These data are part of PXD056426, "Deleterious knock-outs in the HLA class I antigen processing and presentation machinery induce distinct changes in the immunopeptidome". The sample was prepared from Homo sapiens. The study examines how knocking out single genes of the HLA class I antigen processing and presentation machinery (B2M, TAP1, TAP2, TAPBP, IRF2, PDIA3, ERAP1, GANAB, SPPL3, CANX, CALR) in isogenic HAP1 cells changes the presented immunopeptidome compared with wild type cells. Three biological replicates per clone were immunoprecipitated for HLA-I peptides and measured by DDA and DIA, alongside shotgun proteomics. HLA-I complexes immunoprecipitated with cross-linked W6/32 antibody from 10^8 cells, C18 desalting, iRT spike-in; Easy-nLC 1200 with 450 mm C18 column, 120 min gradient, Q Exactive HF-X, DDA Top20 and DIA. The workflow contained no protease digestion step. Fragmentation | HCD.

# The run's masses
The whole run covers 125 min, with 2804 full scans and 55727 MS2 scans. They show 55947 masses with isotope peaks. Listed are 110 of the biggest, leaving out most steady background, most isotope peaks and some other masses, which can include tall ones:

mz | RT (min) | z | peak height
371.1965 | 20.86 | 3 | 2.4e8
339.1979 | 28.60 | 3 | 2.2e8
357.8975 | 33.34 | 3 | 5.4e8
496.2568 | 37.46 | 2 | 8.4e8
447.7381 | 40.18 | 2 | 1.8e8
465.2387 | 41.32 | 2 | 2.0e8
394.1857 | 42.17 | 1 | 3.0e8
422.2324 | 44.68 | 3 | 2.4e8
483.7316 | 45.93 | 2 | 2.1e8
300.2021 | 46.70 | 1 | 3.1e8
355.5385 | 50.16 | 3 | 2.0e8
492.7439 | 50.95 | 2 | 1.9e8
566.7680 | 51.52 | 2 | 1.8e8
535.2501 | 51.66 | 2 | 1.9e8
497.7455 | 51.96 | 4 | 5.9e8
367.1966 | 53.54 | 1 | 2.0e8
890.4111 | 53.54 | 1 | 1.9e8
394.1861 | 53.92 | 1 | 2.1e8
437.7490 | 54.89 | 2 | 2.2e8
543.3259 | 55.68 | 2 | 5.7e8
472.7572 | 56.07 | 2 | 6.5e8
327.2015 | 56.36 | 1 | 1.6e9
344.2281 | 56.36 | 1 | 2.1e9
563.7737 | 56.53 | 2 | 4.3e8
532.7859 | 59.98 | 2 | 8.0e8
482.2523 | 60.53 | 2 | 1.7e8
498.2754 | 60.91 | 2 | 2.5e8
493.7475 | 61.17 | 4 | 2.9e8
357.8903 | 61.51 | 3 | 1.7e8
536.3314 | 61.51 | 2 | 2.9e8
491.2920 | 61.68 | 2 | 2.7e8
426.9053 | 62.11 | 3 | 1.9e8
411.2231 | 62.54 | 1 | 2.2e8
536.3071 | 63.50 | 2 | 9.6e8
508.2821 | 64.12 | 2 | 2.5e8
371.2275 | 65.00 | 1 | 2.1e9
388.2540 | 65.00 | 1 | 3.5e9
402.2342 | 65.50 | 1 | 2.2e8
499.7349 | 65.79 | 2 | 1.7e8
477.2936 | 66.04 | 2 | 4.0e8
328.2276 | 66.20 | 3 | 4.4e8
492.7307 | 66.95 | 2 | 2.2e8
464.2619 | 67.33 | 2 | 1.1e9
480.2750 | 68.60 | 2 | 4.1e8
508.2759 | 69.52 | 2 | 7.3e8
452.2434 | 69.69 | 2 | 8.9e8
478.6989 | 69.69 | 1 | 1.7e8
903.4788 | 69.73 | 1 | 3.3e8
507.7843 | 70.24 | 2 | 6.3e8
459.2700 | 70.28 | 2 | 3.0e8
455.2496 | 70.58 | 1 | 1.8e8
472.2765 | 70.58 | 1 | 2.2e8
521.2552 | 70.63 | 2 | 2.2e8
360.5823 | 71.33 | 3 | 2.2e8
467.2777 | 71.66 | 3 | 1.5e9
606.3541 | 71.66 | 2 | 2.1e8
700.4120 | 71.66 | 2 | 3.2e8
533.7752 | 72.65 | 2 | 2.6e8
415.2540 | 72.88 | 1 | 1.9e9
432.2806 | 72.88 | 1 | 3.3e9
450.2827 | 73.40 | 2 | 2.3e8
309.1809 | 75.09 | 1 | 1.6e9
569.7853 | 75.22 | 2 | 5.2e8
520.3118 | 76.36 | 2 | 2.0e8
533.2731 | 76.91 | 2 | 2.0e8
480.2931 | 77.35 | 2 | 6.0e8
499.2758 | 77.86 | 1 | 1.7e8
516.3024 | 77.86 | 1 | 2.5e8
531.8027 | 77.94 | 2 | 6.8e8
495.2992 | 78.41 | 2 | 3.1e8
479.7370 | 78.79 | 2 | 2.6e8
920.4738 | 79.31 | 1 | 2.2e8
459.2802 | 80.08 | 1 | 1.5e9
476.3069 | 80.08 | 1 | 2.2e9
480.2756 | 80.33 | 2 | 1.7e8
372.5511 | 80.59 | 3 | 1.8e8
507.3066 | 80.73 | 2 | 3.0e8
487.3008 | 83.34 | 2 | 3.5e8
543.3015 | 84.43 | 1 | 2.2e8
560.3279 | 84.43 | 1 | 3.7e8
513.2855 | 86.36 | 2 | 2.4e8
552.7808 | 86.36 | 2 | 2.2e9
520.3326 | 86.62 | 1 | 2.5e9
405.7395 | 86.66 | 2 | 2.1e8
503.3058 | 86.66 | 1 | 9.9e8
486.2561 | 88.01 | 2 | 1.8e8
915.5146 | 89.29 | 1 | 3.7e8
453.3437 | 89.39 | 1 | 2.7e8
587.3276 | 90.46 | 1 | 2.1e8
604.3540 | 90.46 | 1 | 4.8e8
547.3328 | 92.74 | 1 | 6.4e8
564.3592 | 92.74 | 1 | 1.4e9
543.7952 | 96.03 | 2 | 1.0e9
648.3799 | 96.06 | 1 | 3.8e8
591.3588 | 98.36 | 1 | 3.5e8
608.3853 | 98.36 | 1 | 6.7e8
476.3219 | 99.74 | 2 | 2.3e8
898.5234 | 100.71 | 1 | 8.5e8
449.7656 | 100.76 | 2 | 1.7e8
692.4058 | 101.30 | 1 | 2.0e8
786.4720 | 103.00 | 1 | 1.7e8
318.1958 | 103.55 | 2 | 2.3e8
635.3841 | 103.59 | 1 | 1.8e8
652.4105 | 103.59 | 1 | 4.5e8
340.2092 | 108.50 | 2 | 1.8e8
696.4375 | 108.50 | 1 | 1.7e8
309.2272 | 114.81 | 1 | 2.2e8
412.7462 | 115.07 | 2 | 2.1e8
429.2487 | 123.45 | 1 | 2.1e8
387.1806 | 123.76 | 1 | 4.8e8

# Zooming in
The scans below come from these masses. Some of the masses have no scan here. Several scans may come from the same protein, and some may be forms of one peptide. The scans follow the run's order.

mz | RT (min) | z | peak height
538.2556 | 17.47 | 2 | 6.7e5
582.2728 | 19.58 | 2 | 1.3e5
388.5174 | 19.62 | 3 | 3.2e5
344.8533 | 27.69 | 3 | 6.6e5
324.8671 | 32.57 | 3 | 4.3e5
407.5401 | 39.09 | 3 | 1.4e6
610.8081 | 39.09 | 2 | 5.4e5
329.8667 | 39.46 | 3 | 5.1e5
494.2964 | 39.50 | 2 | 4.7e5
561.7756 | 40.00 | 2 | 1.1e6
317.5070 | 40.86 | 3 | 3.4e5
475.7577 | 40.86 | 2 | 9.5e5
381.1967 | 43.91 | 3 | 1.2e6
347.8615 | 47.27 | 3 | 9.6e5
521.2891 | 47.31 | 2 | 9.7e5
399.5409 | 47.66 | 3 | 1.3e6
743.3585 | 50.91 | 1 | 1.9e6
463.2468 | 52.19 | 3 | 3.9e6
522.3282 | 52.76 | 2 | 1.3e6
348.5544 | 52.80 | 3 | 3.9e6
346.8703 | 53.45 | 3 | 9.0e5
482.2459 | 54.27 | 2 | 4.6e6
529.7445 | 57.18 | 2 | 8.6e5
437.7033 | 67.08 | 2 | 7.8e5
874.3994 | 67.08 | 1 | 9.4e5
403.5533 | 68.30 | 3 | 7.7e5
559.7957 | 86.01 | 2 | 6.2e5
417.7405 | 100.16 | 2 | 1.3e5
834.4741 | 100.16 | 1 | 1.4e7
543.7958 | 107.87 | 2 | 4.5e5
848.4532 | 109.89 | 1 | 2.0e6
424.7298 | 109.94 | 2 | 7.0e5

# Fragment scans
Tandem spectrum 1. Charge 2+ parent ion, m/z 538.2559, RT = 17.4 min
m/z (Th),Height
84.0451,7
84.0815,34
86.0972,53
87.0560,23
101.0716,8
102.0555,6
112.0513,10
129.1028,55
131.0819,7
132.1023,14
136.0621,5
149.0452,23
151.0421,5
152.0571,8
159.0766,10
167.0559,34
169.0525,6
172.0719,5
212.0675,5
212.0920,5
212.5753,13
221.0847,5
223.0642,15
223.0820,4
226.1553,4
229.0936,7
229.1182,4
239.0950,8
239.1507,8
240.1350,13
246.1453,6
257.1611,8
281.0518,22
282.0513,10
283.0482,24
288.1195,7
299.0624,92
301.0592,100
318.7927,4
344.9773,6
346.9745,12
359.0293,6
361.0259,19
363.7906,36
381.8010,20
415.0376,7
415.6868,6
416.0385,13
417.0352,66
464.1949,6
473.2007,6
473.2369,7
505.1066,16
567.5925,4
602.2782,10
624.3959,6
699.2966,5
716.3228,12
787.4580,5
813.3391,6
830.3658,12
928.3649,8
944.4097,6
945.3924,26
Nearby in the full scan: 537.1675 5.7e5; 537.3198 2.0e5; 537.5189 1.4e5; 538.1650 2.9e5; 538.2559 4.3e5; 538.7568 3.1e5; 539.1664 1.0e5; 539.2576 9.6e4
Matched peaks: 132.1023 (y1); 246.1453 (y2); 257.1611 (b2); 473.2369 (b4); 602.2782 (b5); 716.3228 (b6); 830.3658 (b7); 415.6868 (b7²⁺); 944.4097 (b8); 229.1182 (y2-NH3); 239.1507 (b2-H2O); 240.1350 (b2-NH3); 699.2966 (b6-NH3); 813.3391 (b7-NH3); 464.1949 (b8-NH3²⁺); 84.0451 (immonium E-H2O); 84.0815 (immonium K-NH3); 86.0972 (immonium L/I); 87.0560 (immonium N); 101.0716 (immonium Q); 102.0555 (immonium E)
Candidate peptides:
1. KQSEENNNL - secure, 99%
From: Retrotransposon-derived protein PEG10 (PEG10, Q86TG7)

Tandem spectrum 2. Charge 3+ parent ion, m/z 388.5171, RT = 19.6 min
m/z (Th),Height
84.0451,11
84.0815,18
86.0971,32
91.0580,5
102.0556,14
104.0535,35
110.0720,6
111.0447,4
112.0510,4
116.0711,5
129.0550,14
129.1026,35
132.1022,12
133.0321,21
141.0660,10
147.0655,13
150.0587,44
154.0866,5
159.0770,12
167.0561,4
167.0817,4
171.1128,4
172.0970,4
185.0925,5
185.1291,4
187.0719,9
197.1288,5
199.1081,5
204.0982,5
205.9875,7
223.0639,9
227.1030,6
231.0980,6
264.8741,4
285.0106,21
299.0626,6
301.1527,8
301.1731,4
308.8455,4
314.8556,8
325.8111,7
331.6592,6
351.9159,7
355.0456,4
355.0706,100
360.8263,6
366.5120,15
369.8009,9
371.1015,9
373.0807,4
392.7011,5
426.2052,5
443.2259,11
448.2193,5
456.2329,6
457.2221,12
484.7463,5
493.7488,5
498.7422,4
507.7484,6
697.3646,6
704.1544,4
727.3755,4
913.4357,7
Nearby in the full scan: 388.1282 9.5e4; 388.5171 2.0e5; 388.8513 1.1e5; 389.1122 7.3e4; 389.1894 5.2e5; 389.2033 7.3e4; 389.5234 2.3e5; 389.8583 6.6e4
Matched peaks: 150.0587 (y1); 187.0719 (b2); 697.3646 (b6); 392.7011 (b7²⁺); 913.4357 (b8); 457.2221 (b8²⁺); 507.7484 (b9²⁺); 448.2193 (b8-H2O²⁺); 498.7422 (b9-H2O²⁺); 159.0770 (a2); 84.0451 (immonium E-H2O); 84.0815 (immonium K-NH3); 102.0556 (immonium E); 104.0535 (immonium M)
Candidate peptides:
1. GEKRPESETM - secure, 99%
From: Nucleolar pre-ribosomal-associated protein 1 (URB1, O60287)

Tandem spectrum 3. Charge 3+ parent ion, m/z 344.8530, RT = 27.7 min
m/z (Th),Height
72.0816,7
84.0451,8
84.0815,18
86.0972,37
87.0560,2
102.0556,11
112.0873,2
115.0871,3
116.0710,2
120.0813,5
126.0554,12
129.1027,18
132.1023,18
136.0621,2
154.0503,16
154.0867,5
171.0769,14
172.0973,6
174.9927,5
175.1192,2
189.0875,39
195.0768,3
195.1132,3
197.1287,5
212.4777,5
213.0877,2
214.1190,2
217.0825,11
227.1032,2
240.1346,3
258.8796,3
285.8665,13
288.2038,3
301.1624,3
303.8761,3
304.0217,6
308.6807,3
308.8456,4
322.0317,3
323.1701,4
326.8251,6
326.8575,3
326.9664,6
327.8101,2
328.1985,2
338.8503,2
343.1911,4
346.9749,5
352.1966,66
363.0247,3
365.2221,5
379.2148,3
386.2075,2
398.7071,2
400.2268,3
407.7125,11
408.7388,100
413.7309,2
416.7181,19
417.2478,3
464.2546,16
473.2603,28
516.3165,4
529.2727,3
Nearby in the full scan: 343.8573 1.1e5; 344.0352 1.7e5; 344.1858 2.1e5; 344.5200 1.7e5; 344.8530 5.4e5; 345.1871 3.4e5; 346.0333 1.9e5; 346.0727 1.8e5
Matched peaks: 132.1023 (y1); 288.2038 (y2); 417.2478 (y3); 516.3165 (y4); 365.2221 (y6²⁺); 408.7388 (y7²⁺); 473.2603 (y8²⁺); 217.0825 (b2); 328.1985 (y5-NH3²⁺); 464.2546 (y8-H2O²⁺); 189.0875 (a2); 338.8503 (p-H2O³⁺); 301.1624 (int. SGR); 72.0816 (immonium V); 84.0451 (immonium E-H2O); 86.0972 (immonium L/I); 102.0556 (immonium E); 112.0873 (immonium R-NH3)
Candidate peptides:
1. SESGRVERL - secure, 99%
From: Microtubule-associated protein 1A (MAP1A, P78559)

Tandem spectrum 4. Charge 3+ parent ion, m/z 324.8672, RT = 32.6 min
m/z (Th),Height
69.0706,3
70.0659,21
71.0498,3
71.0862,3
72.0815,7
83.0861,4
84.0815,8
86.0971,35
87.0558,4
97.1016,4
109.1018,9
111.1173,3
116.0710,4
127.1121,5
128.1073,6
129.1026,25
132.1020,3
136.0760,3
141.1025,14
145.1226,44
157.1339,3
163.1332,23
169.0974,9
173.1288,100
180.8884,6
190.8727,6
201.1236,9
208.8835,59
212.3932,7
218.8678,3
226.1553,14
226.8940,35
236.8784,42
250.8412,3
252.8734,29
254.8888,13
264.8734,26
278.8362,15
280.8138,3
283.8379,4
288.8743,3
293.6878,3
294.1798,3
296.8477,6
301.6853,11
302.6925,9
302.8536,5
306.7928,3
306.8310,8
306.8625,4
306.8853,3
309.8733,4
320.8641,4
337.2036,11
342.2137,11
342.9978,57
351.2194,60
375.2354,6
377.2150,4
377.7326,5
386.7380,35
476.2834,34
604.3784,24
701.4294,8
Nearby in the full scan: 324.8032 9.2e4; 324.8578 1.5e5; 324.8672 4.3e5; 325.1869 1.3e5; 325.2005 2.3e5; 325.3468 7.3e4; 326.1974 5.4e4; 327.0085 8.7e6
Matched peaks: 375.2354 (y3); 476.2834 (y4); 604.3784 (y5); 302.6925 (y5²⁺); 701.4294 (y6); 351.2194 (y6²⁺); 386.7380 (y7²⁺); 201.1236 (b2); 293.6878 (y5-H2O²⁺); 294.1798 (y5-NH3²⁺); 342.2137 (y6-H2O²⁺); 377.7326 (y7-H2O²⁺); 173.1288 (a2); 70.0659 (immonium P); 72.0815 (immonium V); 84.0815 (immonium K-NH3); 86.0971 (immonium L/I)
Candidate peptides:
1. SIAPKTTRV - probable, 95%
From: Dolichyl-diphosphooligosaccharide--protein glycosyltransferase subunit 2 (RPN2, P04844)

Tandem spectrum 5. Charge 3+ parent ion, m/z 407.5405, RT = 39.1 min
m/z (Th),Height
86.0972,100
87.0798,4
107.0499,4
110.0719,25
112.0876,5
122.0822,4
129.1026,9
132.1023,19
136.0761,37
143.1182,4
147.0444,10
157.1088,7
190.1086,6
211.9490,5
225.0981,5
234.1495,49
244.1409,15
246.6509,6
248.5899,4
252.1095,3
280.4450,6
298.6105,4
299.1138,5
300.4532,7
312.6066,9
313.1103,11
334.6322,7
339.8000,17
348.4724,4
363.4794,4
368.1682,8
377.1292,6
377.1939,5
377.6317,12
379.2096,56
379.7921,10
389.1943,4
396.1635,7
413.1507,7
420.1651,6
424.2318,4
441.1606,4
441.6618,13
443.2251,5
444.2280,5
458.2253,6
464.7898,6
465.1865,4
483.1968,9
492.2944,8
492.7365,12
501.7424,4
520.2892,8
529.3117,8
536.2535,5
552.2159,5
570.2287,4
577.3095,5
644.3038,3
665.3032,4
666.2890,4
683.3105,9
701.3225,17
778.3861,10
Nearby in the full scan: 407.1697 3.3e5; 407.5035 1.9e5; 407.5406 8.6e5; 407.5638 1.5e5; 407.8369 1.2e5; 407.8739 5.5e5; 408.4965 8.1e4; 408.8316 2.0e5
Matched peaks: 132.1023 (y1); 443.2251 (y4); 644.3038 (y6); 701.3225 (y7); 244.1409 (b2); 520.2892 (b4); 577.3095 (b5); 778.3861 (b7); 458.2253 (b8²⁺); 501.7424 (b9²⁺); 683.3105 (y7-H2O); 389.1943 (b3-H2O); 492.7365 (b9-H2O²⁺); 536.2535 (b10-H2O²⁺); 379.2096 (a3); 492.2944 (a4); 225.0981 (int. HS); 252.1095 (int. NH); 396.1635 (int. GSNH); 86.0972 (immonium L/I); 110.0719 (immonium H); 112.0876 (immonium R-NH3); 136.0761 (immonium Y)
Candidate peptides:
1. RSYIGSNHSSL - secure, 99%
From: Coxsackievirus and adenovirus receptor (CXADR, P78310)

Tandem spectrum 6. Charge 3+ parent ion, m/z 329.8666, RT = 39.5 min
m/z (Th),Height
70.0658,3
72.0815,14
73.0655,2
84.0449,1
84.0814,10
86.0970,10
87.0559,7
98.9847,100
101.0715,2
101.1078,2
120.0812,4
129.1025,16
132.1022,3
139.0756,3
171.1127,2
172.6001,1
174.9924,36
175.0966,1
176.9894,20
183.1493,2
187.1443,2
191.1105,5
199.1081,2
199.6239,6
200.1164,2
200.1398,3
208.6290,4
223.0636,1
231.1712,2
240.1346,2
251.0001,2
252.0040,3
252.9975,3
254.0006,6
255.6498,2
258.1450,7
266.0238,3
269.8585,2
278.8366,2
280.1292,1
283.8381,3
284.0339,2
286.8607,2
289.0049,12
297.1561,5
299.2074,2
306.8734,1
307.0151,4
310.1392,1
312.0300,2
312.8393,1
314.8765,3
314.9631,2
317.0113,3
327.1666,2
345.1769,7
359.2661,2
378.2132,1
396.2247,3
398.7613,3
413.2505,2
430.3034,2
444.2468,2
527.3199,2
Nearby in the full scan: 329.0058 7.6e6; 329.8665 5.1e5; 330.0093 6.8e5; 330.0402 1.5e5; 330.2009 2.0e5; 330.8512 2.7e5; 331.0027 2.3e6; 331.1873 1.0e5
Matched peaks: 132.1022 (y1); 231.1712 (y2); 359.2661 (y3); 430.3034 (y4); 258.1450 (b2); 345.1769 (b3); 444.2468 (b4); 527.3199 (y5-NH3); 240.1346 (b2-H2O); 327.1666 (b3-H2O); 101.1078 (a1); 72.0815 (immonium V); 84.0449 (immonium E-H2O); 84.0814 (immonium K-NH3); 86.0970 (immonium L/I); 87.0559 (immonium N)
Candidate peptides:
1. KESVNAKVL - secure, 99%
From: Ubiquitin carboxyl-terminal hydrolase 14 (USP14, P54578)

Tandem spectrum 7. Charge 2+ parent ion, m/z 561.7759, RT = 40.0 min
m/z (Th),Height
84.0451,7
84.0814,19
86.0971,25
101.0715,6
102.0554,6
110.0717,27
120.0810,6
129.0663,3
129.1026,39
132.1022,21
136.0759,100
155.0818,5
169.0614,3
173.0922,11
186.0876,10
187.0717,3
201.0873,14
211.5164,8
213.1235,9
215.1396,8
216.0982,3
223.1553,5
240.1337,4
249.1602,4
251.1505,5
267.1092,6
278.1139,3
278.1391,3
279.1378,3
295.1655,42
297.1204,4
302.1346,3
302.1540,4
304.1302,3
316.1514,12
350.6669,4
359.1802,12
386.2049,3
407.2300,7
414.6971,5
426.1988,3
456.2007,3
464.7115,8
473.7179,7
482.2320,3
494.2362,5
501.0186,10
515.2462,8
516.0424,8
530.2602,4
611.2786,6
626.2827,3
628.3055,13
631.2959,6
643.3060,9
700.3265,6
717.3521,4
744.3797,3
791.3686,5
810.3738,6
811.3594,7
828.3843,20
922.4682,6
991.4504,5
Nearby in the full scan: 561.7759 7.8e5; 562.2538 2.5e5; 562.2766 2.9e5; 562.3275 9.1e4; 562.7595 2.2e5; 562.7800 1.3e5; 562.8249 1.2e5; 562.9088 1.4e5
Matched peaks: 132.1022 (y1); 295.1655 (y2); 922.4682 (y8); 201.0873 (b2); 386.2049 (b4); 515.2462 (b5); 643.3060 (b6); 700.3265 (b7); 350.6669 (b7²⁺); 828.3843 (b8); 414.6971 (b8²⁺); 991.4504 (b9); 626.2827 (b6-NH3); 810.3738 (b8-H2O); 811.3594 (b8-NH3); 173.0922 (a2); 169.0614 (int. GE-H2O); 186.0876 (int. QG); 187.0717 (int. GE); 84.0451 (immonium E-H2O); 84.0814 (immonium K-NH3); 86.0971 (immonium L/I); 101.0715 (immonium Q); 102.0554 (immonium E); 136.0759 (immonium Y)
Candidate peptides:
1. AEKGEQGQYL - secure, 99%
From: Ubiquitin carboxyl-terminal hydrolase 14 (USP14, P54578)

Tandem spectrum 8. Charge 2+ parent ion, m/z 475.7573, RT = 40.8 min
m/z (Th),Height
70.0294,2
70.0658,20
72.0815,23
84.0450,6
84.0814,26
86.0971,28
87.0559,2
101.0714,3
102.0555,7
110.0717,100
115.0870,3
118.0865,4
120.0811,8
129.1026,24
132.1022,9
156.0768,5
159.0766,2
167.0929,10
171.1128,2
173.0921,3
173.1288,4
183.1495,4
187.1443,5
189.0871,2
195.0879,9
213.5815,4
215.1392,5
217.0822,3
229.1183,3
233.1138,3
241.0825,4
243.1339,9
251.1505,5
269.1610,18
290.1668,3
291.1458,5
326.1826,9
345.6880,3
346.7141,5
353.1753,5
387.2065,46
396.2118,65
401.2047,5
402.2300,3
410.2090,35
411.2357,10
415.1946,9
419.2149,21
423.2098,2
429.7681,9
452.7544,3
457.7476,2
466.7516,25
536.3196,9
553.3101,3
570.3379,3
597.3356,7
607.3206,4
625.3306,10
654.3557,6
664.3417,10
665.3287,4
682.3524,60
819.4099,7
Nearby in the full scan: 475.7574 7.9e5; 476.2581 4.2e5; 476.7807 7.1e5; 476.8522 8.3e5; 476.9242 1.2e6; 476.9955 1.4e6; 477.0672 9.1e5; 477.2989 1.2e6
Matched peaks: 132.1022 (y1); 269.1610 (y2); 326.1826 (y3); 536.3196 (y5); 346.7141 (y6²⁺); 411.2357 (y7²⁺); 415.1946 (b3); 625.3306 (b5); 682.3524 (b6); 819.4099 (b7); 410.2090 (b7²⁺); 251.1505 (y2-H2O); 402.2300 (y7-H2O²⁺); 241.0825 (b2-H2O); 607.3206 (b5-H2O); 664.3417 (b6-H2O); 665.3287 (b6-NH3); 401.2047 (b7-H2O²⁺); 102.0555 (a1); 597.3356 (a5); 654.3557 (a6); 466.7516 (p-H2O²⁺); 167.0929 (int. GH-CO); 171.1128 (int. IG); 195.0879 (int. GH); 70.0658 (immonium P); 84.0450 (immonium E-H2O); 86.0971 (immonium L/I); 110.0717 (immonium H)
Candidate peptides:
1. EERPIGHL - secure, 99%
From: Chondroitin sulfate synthase 2 (CHPF, Q8IZ52)

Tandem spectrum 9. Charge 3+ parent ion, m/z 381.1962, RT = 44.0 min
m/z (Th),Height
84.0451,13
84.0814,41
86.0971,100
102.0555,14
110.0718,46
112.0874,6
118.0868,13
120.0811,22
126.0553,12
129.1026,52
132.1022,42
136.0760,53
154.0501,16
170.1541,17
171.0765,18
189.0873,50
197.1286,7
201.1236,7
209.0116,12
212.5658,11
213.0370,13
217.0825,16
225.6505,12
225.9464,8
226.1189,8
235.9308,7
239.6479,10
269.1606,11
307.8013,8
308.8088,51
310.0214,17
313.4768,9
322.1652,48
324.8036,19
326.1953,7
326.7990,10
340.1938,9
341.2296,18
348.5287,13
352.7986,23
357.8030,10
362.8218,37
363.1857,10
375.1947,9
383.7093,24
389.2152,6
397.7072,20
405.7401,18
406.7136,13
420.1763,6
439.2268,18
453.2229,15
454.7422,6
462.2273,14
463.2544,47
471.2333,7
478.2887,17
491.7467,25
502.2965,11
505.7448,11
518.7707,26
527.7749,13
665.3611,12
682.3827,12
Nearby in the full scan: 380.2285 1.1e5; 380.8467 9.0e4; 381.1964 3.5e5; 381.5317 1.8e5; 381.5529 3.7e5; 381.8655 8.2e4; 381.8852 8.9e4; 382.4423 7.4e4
Matched peaks: 132.1022 (y1); 269.1606 (y2); 682.3827 (y5); 405.7401 (y6²⁺); 463.2544 (y7²⁺); 527.7749 (y8²⁺); 217.0825 (b2); 505.7448 (b8²⁺); 454.7422 (y7-NH3²⁺); 518.7707 (y8-H2O²⁺); 189.0873 (a2); 375.1947 (p-H2O³⁺); 84.0451 (immonium E-H2O); 84.0814 (immonium K-NH3); 86.0971 (immonium L/I); 102.0555 (immonium E); 110.0718 (immonium H); 112.0874 (immonium R-NH3)
Candidate peptides:
1. SEDKARWHL - secure, 99%
From: Nuclear receptor-binding protein 2 (NRBP2, Q9NSY0)
Apparently also in the isolation window: RLAHYIDRV (3+, m/z 381.55): 118.0868 (y1); 341.2296 (b3); 389.2152 (y3); 478.2887 (b4); 502.2965 (y4); 665.3611 (y5)

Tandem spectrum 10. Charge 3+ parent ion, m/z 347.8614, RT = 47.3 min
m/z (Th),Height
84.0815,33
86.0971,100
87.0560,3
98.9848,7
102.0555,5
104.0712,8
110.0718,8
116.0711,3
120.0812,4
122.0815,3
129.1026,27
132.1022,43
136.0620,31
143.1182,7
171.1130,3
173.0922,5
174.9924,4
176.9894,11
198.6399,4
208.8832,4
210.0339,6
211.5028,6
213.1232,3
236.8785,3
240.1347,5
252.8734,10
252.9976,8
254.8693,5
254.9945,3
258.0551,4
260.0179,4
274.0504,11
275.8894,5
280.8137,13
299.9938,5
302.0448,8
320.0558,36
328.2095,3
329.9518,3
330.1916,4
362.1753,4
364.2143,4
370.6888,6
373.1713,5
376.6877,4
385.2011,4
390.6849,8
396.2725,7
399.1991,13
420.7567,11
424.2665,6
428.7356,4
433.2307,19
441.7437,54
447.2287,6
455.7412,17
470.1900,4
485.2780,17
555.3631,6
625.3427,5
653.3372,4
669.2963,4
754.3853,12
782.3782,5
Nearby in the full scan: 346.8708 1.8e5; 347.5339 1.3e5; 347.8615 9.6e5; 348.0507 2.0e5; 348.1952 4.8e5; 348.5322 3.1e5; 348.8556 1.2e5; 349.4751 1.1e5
Matched peaks: 132.1022 (y1); 555.3631 (y5); 373.1713 (b3); 370.6888 (b6²⁺); 399.1991 (b7²⁺); 455.7412 (b8²⁺); 240.1347 (b2-H2O); 470.1900 (b4-NH3); 362.1753 (b6-NH3²⁺); 390.6849 (b7-NH3²⁺); 447.2287 (b8-NH3²⁺); 424.2665 (int. PRGL); 84.0815 (immonium K-NH3); 86.0971 (immonium L/I); 87.0560 (immonium N); 102.0555 (immonium E)
Candidate peptides:
1. KEDNPRGLL - secure, 99%
From: KRR1 small subunit processome component homolog (KRR1, Q13601)

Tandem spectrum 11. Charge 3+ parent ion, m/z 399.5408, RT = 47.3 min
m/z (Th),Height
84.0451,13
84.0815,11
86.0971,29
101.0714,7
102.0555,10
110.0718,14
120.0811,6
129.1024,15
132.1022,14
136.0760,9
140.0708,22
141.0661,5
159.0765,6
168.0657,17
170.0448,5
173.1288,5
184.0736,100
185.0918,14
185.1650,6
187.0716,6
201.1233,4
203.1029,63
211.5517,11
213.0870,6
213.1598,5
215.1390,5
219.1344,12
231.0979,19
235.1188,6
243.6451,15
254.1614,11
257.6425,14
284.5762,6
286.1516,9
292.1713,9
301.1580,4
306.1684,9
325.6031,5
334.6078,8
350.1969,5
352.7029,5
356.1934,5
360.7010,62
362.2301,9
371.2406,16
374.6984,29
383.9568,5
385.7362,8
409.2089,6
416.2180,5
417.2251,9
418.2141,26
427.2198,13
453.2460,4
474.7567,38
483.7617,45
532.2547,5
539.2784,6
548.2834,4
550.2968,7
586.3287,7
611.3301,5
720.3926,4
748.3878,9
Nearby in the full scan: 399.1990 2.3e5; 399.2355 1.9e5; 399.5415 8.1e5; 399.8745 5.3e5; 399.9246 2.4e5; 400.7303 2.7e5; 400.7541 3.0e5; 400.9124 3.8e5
Matched peaks: 132.1022 (y1); 219.1344 (y2); 356.1934 (y3); 453.2460 (y4); 550.2968 (y5); 483.7617 (y8²⁺); 548.2834 (y9²⁺); 231.0979 (b2); 201.1233 (y2-H2O); 474.7567 (y8-H2O²⁺); 539.2784 (y9-H2O²⁺); 213.0870 (b2-H2O); 203.1029 (a2); 417.2251 (int. PRY); 611.3301 (int. PRYPP); 748.3878 (int. PRYPPH); 84.0451 (immonium E-H2O); 86.0971 (immonium L/I); 102.0555 (immonium E); 110.0718 (immonium H); 136.0760 (immonium Y)
Candidate peptides:
1. TEPRYPPHSL - secure, 99%
From: Nuclear receptor corepressor 2 (NCOR2, Q9Y618)

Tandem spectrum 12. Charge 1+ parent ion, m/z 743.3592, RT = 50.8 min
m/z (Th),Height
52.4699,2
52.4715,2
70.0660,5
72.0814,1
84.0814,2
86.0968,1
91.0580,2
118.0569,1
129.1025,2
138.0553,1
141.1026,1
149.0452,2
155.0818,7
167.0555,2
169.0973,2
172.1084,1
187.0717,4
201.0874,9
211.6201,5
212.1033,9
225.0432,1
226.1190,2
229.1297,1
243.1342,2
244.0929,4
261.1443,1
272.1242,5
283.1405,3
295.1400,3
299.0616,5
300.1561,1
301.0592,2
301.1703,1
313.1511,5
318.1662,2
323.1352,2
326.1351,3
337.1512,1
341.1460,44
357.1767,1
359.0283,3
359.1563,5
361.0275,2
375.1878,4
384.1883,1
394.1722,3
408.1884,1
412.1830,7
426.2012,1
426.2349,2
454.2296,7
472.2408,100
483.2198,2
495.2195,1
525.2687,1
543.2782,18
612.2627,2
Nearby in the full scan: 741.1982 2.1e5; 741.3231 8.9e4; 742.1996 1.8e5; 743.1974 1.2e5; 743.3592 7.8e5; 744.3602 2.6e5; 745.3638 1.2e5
Matched peaks: 261.1443 (y2); 318.1662 (y3); 375.1878 (y4); 472.2408 (y5); 543.2782 (y6); 201.0874 (b2); 272.1242 (b3); 426.2012 (b5); 483.2198 (b6); 612.2627 (b7); 243.1342 (y2-H2O); 300.1561 (y3-H2O); 357.1767 (y4-H2O); 454.2296 (y5-H2O); 525.2687 (y6-H2O); 408.1884 (b5-H2O); 141.1026 (int. AP-CO); 155.0818 (int. PG); 169.0973 (int. AP); 187.0717 (int. GE); 212.1033 (int. PGG); 226.1190 (int. APG); 244.0929 (int. GGE); 283.1405 (int. APGG); 341.1460 (int. PGGE); 70.0660 (immonium P); 86.0968 (immonium L/I)
Candidate peptides:
1. AEAPGGEL - secure, 99%
From: N-alpha-acetyltransferase 20 (NAA20, P61599)

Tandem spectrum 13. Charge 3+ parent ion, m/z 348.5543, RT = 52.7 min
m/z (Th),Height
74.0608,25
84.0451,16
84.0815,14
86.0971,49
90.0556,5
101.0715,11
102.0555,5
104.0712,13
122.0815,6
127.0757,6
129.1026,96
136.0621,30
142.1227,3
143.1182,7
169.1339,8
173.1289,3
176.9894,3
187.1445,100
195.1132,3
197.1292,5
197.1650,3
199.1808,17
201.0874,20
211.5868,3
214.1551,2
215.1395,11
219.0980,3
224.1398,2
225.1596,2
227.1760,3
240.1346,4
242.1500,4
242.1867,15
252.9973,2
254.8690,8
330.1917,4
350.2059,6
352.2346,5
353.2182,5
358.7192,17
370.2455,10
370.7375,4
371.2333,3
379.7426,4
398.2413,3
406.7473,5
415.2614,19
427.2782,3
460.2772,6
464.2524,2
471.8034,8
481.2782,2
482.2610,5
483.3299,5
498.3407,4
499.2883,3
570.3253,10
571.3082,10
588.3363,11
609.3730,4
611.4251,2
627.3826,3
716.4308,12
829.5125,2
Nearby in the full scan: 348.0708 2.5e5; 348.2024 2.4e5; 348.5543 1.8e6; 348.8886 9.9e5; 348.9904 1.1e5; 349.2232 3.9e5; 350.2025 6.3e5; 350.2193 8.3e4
Matched peaks: 90.0556 (y1); 219.0980 (y2); 460.2772 (y4); 588.3363 (y5); 716.4308 (y6); 358.7192 (y6²⁺); 829.5125 (y7); 415.2614 (y7²⁺); 471.8034 (y8²⁺); 215.1395 (b2); 201.0874 (y2-H2O); 570.3253 (y5-H2O); 571.3082 (y5-NH3); 350.2059 (y6-NH3²⁺); 406.7473 (y7-NH3²⁺); 197.1292 (b2-H2O); 74.0608 (a1); 187.1445 (a2); 199.1808 (int. LL-CO); 214.1551 (int. QL-CO); 227.1760 (int. LL); 242.1500 (int. QL); 242.1867 (int. LK); 370.2455 (int. LKQ); 483.3299 (int. LLKQ); 498.3407 (int. KQLK); 499.2883 (int. QLKE); 84.0451 (immonium E-H2O); 84.0815 (immonium K-NH3); 86.0971 (immonium L/I); 101.0715 (immonium Q); 102.0555 (immonium E)
Candidate peptides:
1. TLLKQLKEA - secure, 99%
From: Asparagine synthetase [glutamine-hydrolyzing] (ASNS, P08243)

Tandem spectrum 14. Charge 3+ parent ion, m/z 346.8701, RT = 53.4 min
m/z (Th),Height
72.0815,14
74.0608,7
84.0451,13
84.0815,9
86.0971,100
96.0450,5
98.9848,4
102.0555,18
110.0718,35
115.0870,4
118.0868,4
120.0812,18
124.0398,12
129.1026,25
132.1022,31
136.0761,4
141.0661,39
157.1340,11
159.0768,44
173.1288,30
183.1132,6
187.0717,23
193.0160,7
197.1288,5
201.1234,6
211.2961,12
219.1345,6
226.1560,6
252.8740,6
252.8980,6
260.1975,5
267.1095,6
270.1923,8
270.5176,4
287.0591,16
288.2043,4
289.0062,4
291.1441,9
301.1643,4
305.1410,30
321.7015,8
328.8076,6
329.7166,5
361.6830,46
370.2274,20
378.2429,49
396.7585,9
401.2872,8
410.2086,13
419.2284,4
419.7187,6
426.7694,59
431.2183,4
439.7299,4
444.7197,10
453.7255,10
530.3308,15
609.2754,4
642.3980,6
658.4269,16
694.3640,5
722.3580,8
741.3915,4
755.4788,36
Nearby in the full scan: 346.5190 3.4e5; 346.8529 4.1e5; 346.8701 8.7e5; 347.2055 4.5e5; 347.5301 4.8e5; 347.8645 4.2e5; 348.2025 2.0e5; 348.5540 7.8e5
Matched peaks: 132.1022 (y1); 288.2043 (y2); 401.2872 (y3); 530.3308 (y4); 658.4269 (y5); 329.7166 (y5²⁺); 755.4788 (y6); 378.2429 (y6²⁺); 426.7694 (y7²⁺); 187.0717 (b2); 270.1923 (y2-H2O); 159.0768 (a2); 226.1560 (int. PK); 84.0451 (immonium E-H2O); 84.0815 (immonium K-NH3); 86.0971 (immonium L/I); 102.0555 (immonium E)
Candidate peptides:
1. GEPPKEIRL - secure, 99%
From: Ribonucleoprotein PTB-binding 2 (RAVER2, Q9HCJ3)

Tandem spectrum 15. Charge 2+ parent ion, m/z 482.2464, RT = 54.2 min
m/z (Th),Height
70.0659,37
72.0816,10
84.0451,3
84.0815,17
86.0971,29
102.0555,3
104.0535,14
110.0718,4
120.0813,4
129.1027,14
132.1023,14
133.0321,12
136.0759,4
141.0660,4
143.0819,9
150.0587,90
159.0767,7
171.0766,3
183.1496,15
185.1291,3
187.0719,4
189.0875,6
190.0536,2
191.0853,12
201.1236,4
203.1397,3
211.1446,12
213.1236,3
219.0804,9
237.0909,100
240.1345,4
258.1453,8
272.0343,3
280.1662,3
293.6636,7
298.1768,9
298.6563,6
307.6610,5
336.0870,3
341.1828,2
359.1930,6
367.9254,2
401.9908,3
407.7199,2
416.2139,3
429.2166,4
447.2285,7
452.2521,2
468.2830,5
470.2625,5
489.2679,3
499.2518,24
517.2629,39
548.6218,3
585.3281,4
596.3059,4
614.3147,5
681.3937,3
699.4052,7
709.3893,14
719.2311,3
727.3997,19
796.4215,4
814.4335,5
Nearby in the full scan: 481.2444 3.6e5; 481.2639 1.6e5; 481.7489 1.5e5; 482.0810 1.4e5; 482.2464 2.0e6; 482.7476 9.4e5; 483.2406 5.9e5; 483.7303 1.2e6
Matched peaks: 150.0587 (y1); 237.0909 (y2); 447.2285 (y4); 258.1453 (b2); 359.1930 (b3); 416.2139 (b4); 517.2629 (b5); 614.3147 (b6); 307.6610 (b6²⁺); 727.3997 (b7); 814.4335 (b8); 407.7199 (b8²⁺); 219.0804 (y2-H2O); 429.2166 (y4-H2O); 240.1345 (b2-H2O); 341.1828 (b3-H2O); 499.2518 (b5-H2O); 596.3059 (b6-H2O); 298.6563 (b6-H2O²⁺); 709.3893 (b7-H2O); 796.4215 (b8-H2O); 489.2679 (a5); 699.4052 (a7); 141.0660 (int. TG-H2O); 159.0767 (int. TG); 183.1496 (int. PI-CO); 201.1236 (int. IS); 211.1446 (int. PI); 280.1662 (int. PIS-H2O); 298.1768 (int. PIS); 70.0659 (immonium P); 84.0451 (immonium E-H2O); 84.0815 (immonium K-NH3); 86.0971 (immonium L/I); 102.0555 (immonium E); 104.0535 (immonium M)
Candidate peptides:
1. KETGTPISM - secure, 99%
From: DNA polymerase alpha catalytic subunit (POLA1, P09884)

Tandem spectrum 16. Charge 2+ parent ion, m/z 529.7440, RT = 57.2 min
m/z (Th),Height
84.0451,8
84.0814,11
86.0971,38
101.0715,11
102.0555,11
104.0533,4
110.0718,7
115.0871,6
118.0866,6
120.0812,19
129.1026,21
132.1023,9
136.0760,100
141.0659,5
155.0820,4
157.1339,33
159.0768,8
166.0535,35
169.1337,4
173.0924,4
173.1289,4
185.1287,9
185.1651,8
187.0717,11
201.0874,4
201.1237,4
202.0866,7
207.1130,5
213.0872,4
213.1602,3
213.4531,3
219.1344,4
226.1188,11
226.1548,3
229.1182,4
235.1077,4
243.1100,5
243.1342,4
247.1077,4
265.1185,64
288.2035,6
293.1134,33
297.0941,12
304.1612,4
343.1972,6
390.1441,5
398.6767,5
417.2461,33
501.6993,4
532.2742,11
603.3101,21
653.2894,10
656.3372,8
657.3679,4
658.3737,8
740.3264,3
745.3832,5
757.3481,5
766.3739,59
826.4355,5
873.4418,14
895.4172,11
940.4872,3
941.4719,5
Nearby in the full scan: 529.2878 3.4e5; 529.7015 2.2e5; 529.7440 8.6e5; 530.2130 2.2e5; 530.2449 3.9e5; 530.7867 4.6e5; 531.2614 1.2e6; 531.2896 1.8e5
Matched peaks: 132.1023 (y1); 288.2035 (y2); 417.2461 (y3); 532.2742 (y4); 603.3101 (y5); 766.3739 (y6); 895.4172 (y7); 293.1134 (b2); 265.1185 (a2); 159.0768 (int. AD-CO); 187.0717 (int. AD); 207.1130 (int. YA-CO); 235.1077 (int. YA); 84.0451 (immonium E-H2O); 86.0971 (immonium L/I); 102.0555 (immonium E); 136.0760 (immonium Y)
Candidate peptides:
1. YEYADERL - secure, 99%
From: Small ribosomal subunit protein uS14m (MRPS14, O60783)

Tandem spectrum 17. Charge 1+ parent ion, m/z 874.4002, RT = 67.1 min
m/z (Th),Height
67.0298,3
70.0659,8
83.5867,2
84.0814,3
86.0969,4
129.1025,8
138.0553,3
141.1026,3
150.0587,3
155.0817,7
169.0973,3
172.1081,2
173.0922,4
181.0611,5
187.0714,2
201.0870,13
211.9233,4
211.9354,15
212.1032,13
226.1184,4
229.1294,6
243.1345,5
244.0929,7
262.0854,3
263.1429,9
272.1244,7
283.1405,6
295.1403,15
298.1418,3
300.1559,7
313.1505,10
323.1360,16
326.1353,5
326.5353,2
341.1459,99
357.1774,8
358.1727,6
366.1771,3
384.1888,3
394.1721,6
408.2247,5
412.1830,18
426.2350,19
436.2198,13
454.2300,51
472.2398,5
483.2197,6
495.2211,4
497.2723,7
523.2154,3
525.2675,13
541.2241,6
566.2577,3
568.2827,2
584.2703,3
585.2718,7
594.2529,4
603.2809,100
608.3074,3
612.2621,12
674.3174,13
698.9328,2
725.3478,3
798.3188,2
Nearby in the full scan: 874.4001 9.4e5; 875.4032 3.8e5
Relative to scan 12, the neutral mass is about 131.04 Da heavier. Shared peaks include that scan's b2, b3, b6 and b7. Moved by the same mass: scan 12's y5 to 603.2809 (y6 here), y6 to 674.3174 (y7 here).
Matched peaks: 150.0587 (y1); 263.1429 (y2); 603.2809 (y6); 674.3174 (y7); 201.0870 (b2); 272.1244 (b3); 483.2197 (b6); 612.2621 (b7); 725.3478 (b8); 585.2718 (y6-H2O); 594.2529 (b7-H2O); 173.0922 (a2); 584.2703 (a7); 212.1032 (int. PGG); 226.1184 (int. APG); 244.0929 (int. GGE); 283.1405 (int. APGG); 298.1418 (int. EAP); 300.1559 (int. GEL); 341.1459 (int. PGGE); 357.1774 (int. GGEL); 454.2300 (int. PGGEL); 70.0659 (immonium P); 86.0969 (immonium L/I)
Candidate peptides:
1. AEAPGGELM - secure, 99%
From: N-alpha-acetyltransferase 20 (NAA20, P61599)

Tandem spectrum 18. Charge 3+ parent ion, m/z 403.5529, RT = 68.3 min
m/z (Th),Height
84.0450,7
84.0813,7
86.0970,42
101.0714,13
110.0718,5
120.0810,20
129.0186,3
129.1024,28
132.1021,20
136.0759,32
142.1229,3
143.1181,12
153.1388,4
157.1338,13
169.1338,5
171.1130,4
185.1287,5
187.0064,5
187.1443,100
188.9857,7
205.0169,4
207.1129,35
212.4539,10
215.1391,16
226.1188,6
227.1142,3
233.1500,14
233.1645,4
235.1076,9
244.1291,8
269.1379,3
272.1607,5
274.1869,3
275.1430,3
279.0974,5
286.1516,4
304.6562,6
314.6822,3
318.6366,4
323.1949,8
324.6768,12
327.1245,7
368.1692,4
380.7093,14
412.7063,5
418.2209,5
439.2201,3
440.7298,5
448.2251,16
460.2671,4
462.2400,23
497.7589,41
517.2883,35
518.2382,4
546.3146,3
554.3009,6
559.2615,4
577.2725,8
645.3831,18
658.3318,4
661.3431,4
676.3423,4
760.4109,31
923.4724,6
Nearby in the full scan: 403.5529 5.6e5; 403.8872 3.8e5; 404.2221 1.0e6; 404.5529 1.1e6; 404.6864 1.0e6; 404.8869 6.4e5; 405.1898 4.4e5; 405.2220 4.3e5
Matched peaks: 274.1869 (y2); 460.2671 (y3); 517.2883 (y4); 645.3831 (y5); 323.1949 (y5²⁺); 760.4109 (y6); 380.7093 (y6²⁺); 923.4724 (y7); 462.2400 (y7²⁺); 497.7589 (y8²⁺); 554.3009 (y9²⁺); 215.1391 (b2); 314.6822 (y5-NH3²⁺); 187.1443 (a2); 157.1338 (int. LA-CO); 185.1287 (int. LA); 207.1129 (int. AY-CO); 235.1076 (int. AY); 244.1291 (int. DK); 279.0974 (int. YD); 84.0813 (immonium K-NH3); 86.0970 (immonium L/I); 136.0759 (immonium Y)
Candidate peptides:
1. TLAYDKGWRV - secure, 99%
From: Pre-mRNA-processing-splicing factor 8 (PRPF8, Q6P2Q9)

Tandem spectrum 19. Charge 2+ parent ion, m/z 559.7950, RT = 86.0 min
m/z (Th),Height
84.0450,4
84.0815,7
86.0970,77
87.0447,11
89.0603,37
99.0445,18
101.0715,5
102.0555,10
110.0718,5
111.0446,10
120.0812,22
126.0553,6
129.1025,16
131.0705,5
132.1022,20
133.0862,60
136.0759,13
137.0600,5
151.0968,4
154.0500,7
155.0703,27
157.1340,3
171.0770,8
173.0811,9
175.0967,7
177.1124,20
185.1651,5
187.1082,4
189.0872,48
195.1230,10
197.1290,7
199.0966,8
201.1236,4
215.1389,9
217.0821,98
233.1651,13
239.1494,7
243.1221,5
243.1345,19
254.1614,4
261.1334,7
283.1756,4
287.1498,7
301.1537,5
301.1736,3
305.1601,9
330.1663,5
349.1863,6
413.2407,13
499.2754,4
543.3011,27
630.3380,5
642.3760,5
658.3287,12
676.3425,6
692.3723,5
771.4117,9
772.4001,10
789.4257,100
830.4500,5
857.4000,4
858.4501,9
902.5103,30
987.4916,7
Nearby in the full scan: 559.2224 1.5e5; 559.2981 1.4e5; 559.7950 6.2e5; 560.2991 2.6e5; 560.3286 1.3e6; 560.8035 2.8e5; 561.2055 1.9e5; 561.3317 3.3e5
Matched peaks: 132.1022 (y1); 692.3723 (y5); 789.4257 (y6); 902.5103 (y7); 217.0821 (b2); 330.1663 (b3); 987.4916 (b8); 243.1345 (y2-NH3); 771.4117 (y6-H2O); 772.4001 (y6-NH3); 189.0872 (a2); 658.3287 (int. PERFQ); 84.0450 (immonium E-H2O); 86.0970 (immonium L/I); 101.0715 (immonium Q); 102.0555 (immonium E); 120.0812 (immonium F)
Candidate peptides:
1. TDLPERFQL - uncertain, 55%
2. SELPRFQEL - outside chance, 25%
Another sequence also explains some of the peaks.

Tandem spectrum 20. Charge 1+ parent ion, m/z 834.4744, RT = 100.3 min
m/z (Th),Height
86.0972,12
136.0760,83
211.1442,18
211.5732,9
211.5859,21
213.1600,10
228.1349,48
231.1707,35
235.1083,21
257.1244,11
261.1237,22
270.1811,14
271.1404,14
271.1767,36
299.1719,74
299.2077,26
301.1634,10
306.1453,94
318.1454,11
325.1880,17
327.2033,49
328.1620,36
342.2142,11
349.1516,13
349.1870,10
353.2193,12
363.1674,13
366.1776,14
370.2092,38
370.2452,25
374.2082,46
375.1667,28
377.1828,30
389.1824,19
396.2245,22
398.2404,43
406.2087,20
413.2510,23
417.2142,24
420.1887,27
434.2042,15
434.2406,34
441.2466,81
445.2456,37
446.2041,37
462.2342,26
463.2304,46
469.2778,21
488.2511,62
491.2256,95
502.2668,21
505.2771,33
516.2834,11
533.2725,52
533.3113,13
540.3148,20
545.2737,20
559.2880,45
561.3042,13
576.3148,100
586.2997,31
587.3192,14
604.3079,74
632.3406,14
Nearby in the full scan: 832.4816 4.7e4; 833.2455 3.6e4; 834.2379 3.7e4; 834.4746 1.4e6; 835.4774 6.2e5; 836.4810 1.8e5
Matched peaks: 231.1707 (y2); 306.1453 (b3); 377.1828 (b4); 434.2042 (b5); 491.2256 (b6); 604.3079 (b7); 213.1600 (y2-H2O); 586.2997 (b7-H2O); 349.1870 (a4); 406.2087 (a5); 463.2304 (a6); 576.3148 (a7); 228.1349 (int. GGL); 270.1811 (int. GLV); 299.1719 (int. AGGL); 327.2033 (int. GGLV); 349.1516 (int. YAGG); 363.1674 (int. AYAG); 86.0972 (immonium L/I); 136.0760 (immonium Y)
Candidate peptides:
1. AAYAGGLVL - probable, 85%
2. AAQVAYVL - outside chance, 10%
Another sequence also explains some of the peaks.
From: DNA polymerase alpha catalytic subunit (POLA1, P09884)

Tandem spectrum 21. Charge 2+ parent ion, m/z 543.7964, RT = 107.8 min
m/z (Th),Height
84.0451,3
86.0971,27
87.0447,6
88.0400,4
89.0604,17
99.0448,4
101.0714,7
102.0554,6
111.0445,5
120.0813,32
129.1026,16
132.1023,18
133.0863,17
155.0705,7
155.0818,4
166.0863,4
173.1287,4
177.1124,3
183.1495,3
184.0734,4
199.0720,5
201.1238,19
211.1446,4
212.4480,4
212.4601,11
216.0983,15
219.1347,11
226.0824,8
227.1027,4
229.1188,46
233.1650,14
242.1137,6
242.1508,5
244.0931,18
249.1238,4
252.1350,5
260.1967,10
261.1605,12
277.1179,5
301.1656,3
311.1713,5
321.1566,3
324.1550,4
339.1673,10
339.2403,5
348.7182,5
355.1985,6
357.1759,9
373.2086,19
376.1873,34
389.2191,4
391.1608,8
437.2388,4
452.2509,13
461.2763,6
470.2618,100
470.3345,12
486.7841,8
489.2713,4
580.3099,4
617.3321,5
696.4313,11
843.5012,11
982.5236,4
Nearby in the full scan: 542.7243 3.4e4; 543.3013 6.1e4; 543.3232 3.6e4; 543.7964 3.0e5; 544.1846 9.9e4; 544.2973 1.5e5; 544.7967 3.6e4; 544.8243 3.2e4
Matched peaks: 132.1023 (y1); 219.1347 (y2); 373.2086 (y4); 470.2618 (y5); 229.1188 (b2); 376.1873 (b3); 489.2713 (b4); 617.3321 (b5); 355.1985 (y4-H2O); 452.2509 (y5-H2O); 580.3099 (y6-H2O); 201.1238 (a2); 461.2763 (a4); 155.0818 (int. PG); 233.1650 (int. FI-CO); 242.1137 (int. PGS); 242.1508 (int. IQ); 249.1238 (int. EF-CO); 252.1350 (int. PPG); 261.1605 (int. FI); 277.1179 (int. EF); 339.1673 (int. PPGS); 389.2191 (int. FIQ); 84.0451 (immonium E-H2O); 86.0971 (immonium L/I); 101.0714 (immonium Q); 102.0554 (immonium E); 120.0813 (immonium F)
Candidate peptides:
1. VEFIQPPGSL - secure, 99%
From: KICSTOR complex protein SZT2 (SZT2, Q5T011)

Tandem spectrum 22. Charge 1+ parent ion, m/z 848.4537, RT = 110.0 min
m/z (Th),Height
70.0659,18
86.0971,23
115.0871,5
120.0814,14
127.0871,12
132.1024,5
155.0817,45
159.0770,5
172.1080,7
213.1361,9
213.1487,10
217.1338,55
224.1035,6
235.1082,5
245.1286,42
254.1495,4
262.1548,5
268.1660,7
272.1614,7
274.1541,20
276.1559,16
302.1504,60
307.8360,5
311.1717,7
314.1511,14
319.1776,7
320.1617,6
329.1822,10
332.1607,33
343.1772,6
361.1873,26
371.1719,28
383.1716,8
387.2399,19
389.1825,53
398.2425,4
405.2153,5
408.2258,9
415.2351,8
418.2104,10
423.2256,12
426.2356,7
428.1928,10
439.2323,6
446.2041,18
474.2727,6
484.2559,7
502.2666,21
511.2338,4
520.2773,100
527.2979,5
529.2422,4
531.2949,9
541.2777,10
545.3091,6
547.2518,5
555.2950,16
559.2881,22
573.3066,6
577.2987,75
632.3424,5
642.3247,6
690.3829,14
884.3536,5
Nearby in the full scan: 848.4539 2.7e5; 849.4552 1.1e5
Matched peaks: 132.1024 (y1); 276.1559 (y3); 423.2256 (y4); 520.2773 (y5); 577.2987 (y6); 690.3829 (y7); 159.0770 (b2); 272.1614 (b3); 329.1822 (b4); 426.2356 (b5); 573.3066 (b6); 405.2153 (y4-H2O); 502.2666 (y5-H2O); 559.2881 (y6-H2O); 311.1717 (b4-H2O); 408.2258 (b5-H2O); 555.2950 (b6-H2O); 642.3247 (b7-H2O); 398.2425 (a5); 545.3091 (a6); 268.1660 (int. IGP); 302.1504 (int. GPF); 314.1511 (int. PFS-H2O); 332.1607 (int. PFS); 389.1825 (int. GPFS); 415.2351 (int. IGPF); 70.0659 (immonium P); 86.0971 (immonium L/I); 120.0814 (immonium F)
Candidate peptides:
1. SAIGPFSGL - secure, 99%
From: KRR1 small subunit processome component homolog (KRR1, Q13601)

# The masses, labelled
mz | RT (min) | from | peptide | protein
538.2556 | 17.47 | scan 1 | KQSEENNNL | PEG10
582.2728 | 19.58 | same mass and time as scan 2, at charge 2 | GEKRPESETM | URB1
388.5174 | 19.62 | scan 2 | GEKRPESETM | URB1
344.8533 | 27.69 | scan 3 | SESGRVERL | MAP1A
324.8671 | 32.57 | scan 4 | SIAPKTTRV | RPN2
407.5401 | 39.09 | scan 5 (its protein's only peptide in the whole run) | RSYIGSNHSSL | CXADR (rests on one peptide)
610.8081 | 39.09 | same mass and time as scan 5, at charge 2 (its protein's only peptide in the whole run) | RSYIGSNHSSL | CXADR (rests on one peptide)
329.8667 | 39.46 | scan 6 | KESVNAKVL | USP14
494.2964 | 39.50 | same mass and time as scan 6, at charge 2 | KESVNAKVL | USP14
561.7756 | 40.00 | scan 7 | AEKGEQGQYL | USP14
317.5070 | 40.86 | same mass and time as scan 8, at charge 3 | EERPIGHL | CHPF
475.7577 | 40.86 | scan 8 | EERPIGHL | CHPF
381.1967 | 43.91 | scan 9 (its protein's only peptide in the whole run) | SEDKARWHL | NRBP2 (rests on one peptide)
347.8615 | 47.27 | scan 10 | KEDNPRGLL | KRR1
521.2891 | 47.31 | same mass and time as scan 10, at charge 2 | KEDNPRGLL | KRR1
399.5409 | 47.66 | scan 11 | TEPRYPPHSL | NCOR2
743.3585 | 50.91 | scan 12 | AEAPGGEL | NAA20
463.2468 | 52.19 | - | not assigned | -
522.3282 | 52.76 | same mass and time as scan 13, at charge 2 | TLLKQLKEA | ASNS
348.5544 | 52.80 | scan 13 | TLLKQLKEA | ASNS
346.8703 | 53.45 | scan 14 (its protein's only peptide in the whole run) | GEPPKEIRL | RAVER2 (rests on one peptide)
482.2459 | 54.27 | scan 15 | KETGTPISM | POLA1
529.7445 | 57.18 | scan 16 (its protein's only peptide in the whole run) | YEYADERL | MRPS14 (rests on one peptide)
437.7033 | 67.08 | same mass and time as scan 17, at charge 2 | AEAPGGELM | NAA20
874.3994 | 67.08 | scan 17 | AEAPGGELM | NAA20
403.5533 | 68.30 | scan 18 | TLAYDKGWRV | PRPF8
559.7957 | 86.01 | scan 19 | TDLPERFQL (uncertain) | -
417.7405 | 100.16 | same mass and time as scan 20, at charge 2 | AAYAGGLVL | POLA1
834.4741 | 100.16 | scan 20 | AAYAGGLVL | POLA1
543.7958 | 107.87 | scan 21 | VEFIQPPGSL | SZT2
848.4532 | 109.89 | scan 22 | SAIGPFSGL | KRR1
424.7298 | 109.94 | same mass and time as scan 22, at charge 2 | SAIGPFSGL | KRR1

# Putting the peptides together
- Scans 6 and 7: 2 peptides of Ubiquitin carboxyl-terminal hydrolase 14 (USP14, P54578). These scans cover residues 187-196 and 336-344 of its 494 residues.
- Scans 10 and 22: 2 peptides of KRR1 small subunit processome component homolog (KRR1, Q13601). These scans cover residues 47-55 and 191-199 of its 381 residues.
- Scans 12 and 17: 2 peptides of N-alpha-acetyltransferase 20 (NAA20, P61599). These scans cover residues 46-54 of its 178 residues.
- Scans 15 and 20: 2 peptides of DNA polymerase alpha catalytic subunit (POLA1, P09884). These scans cover residues 402-410 and 837-845 of its 1462 residues.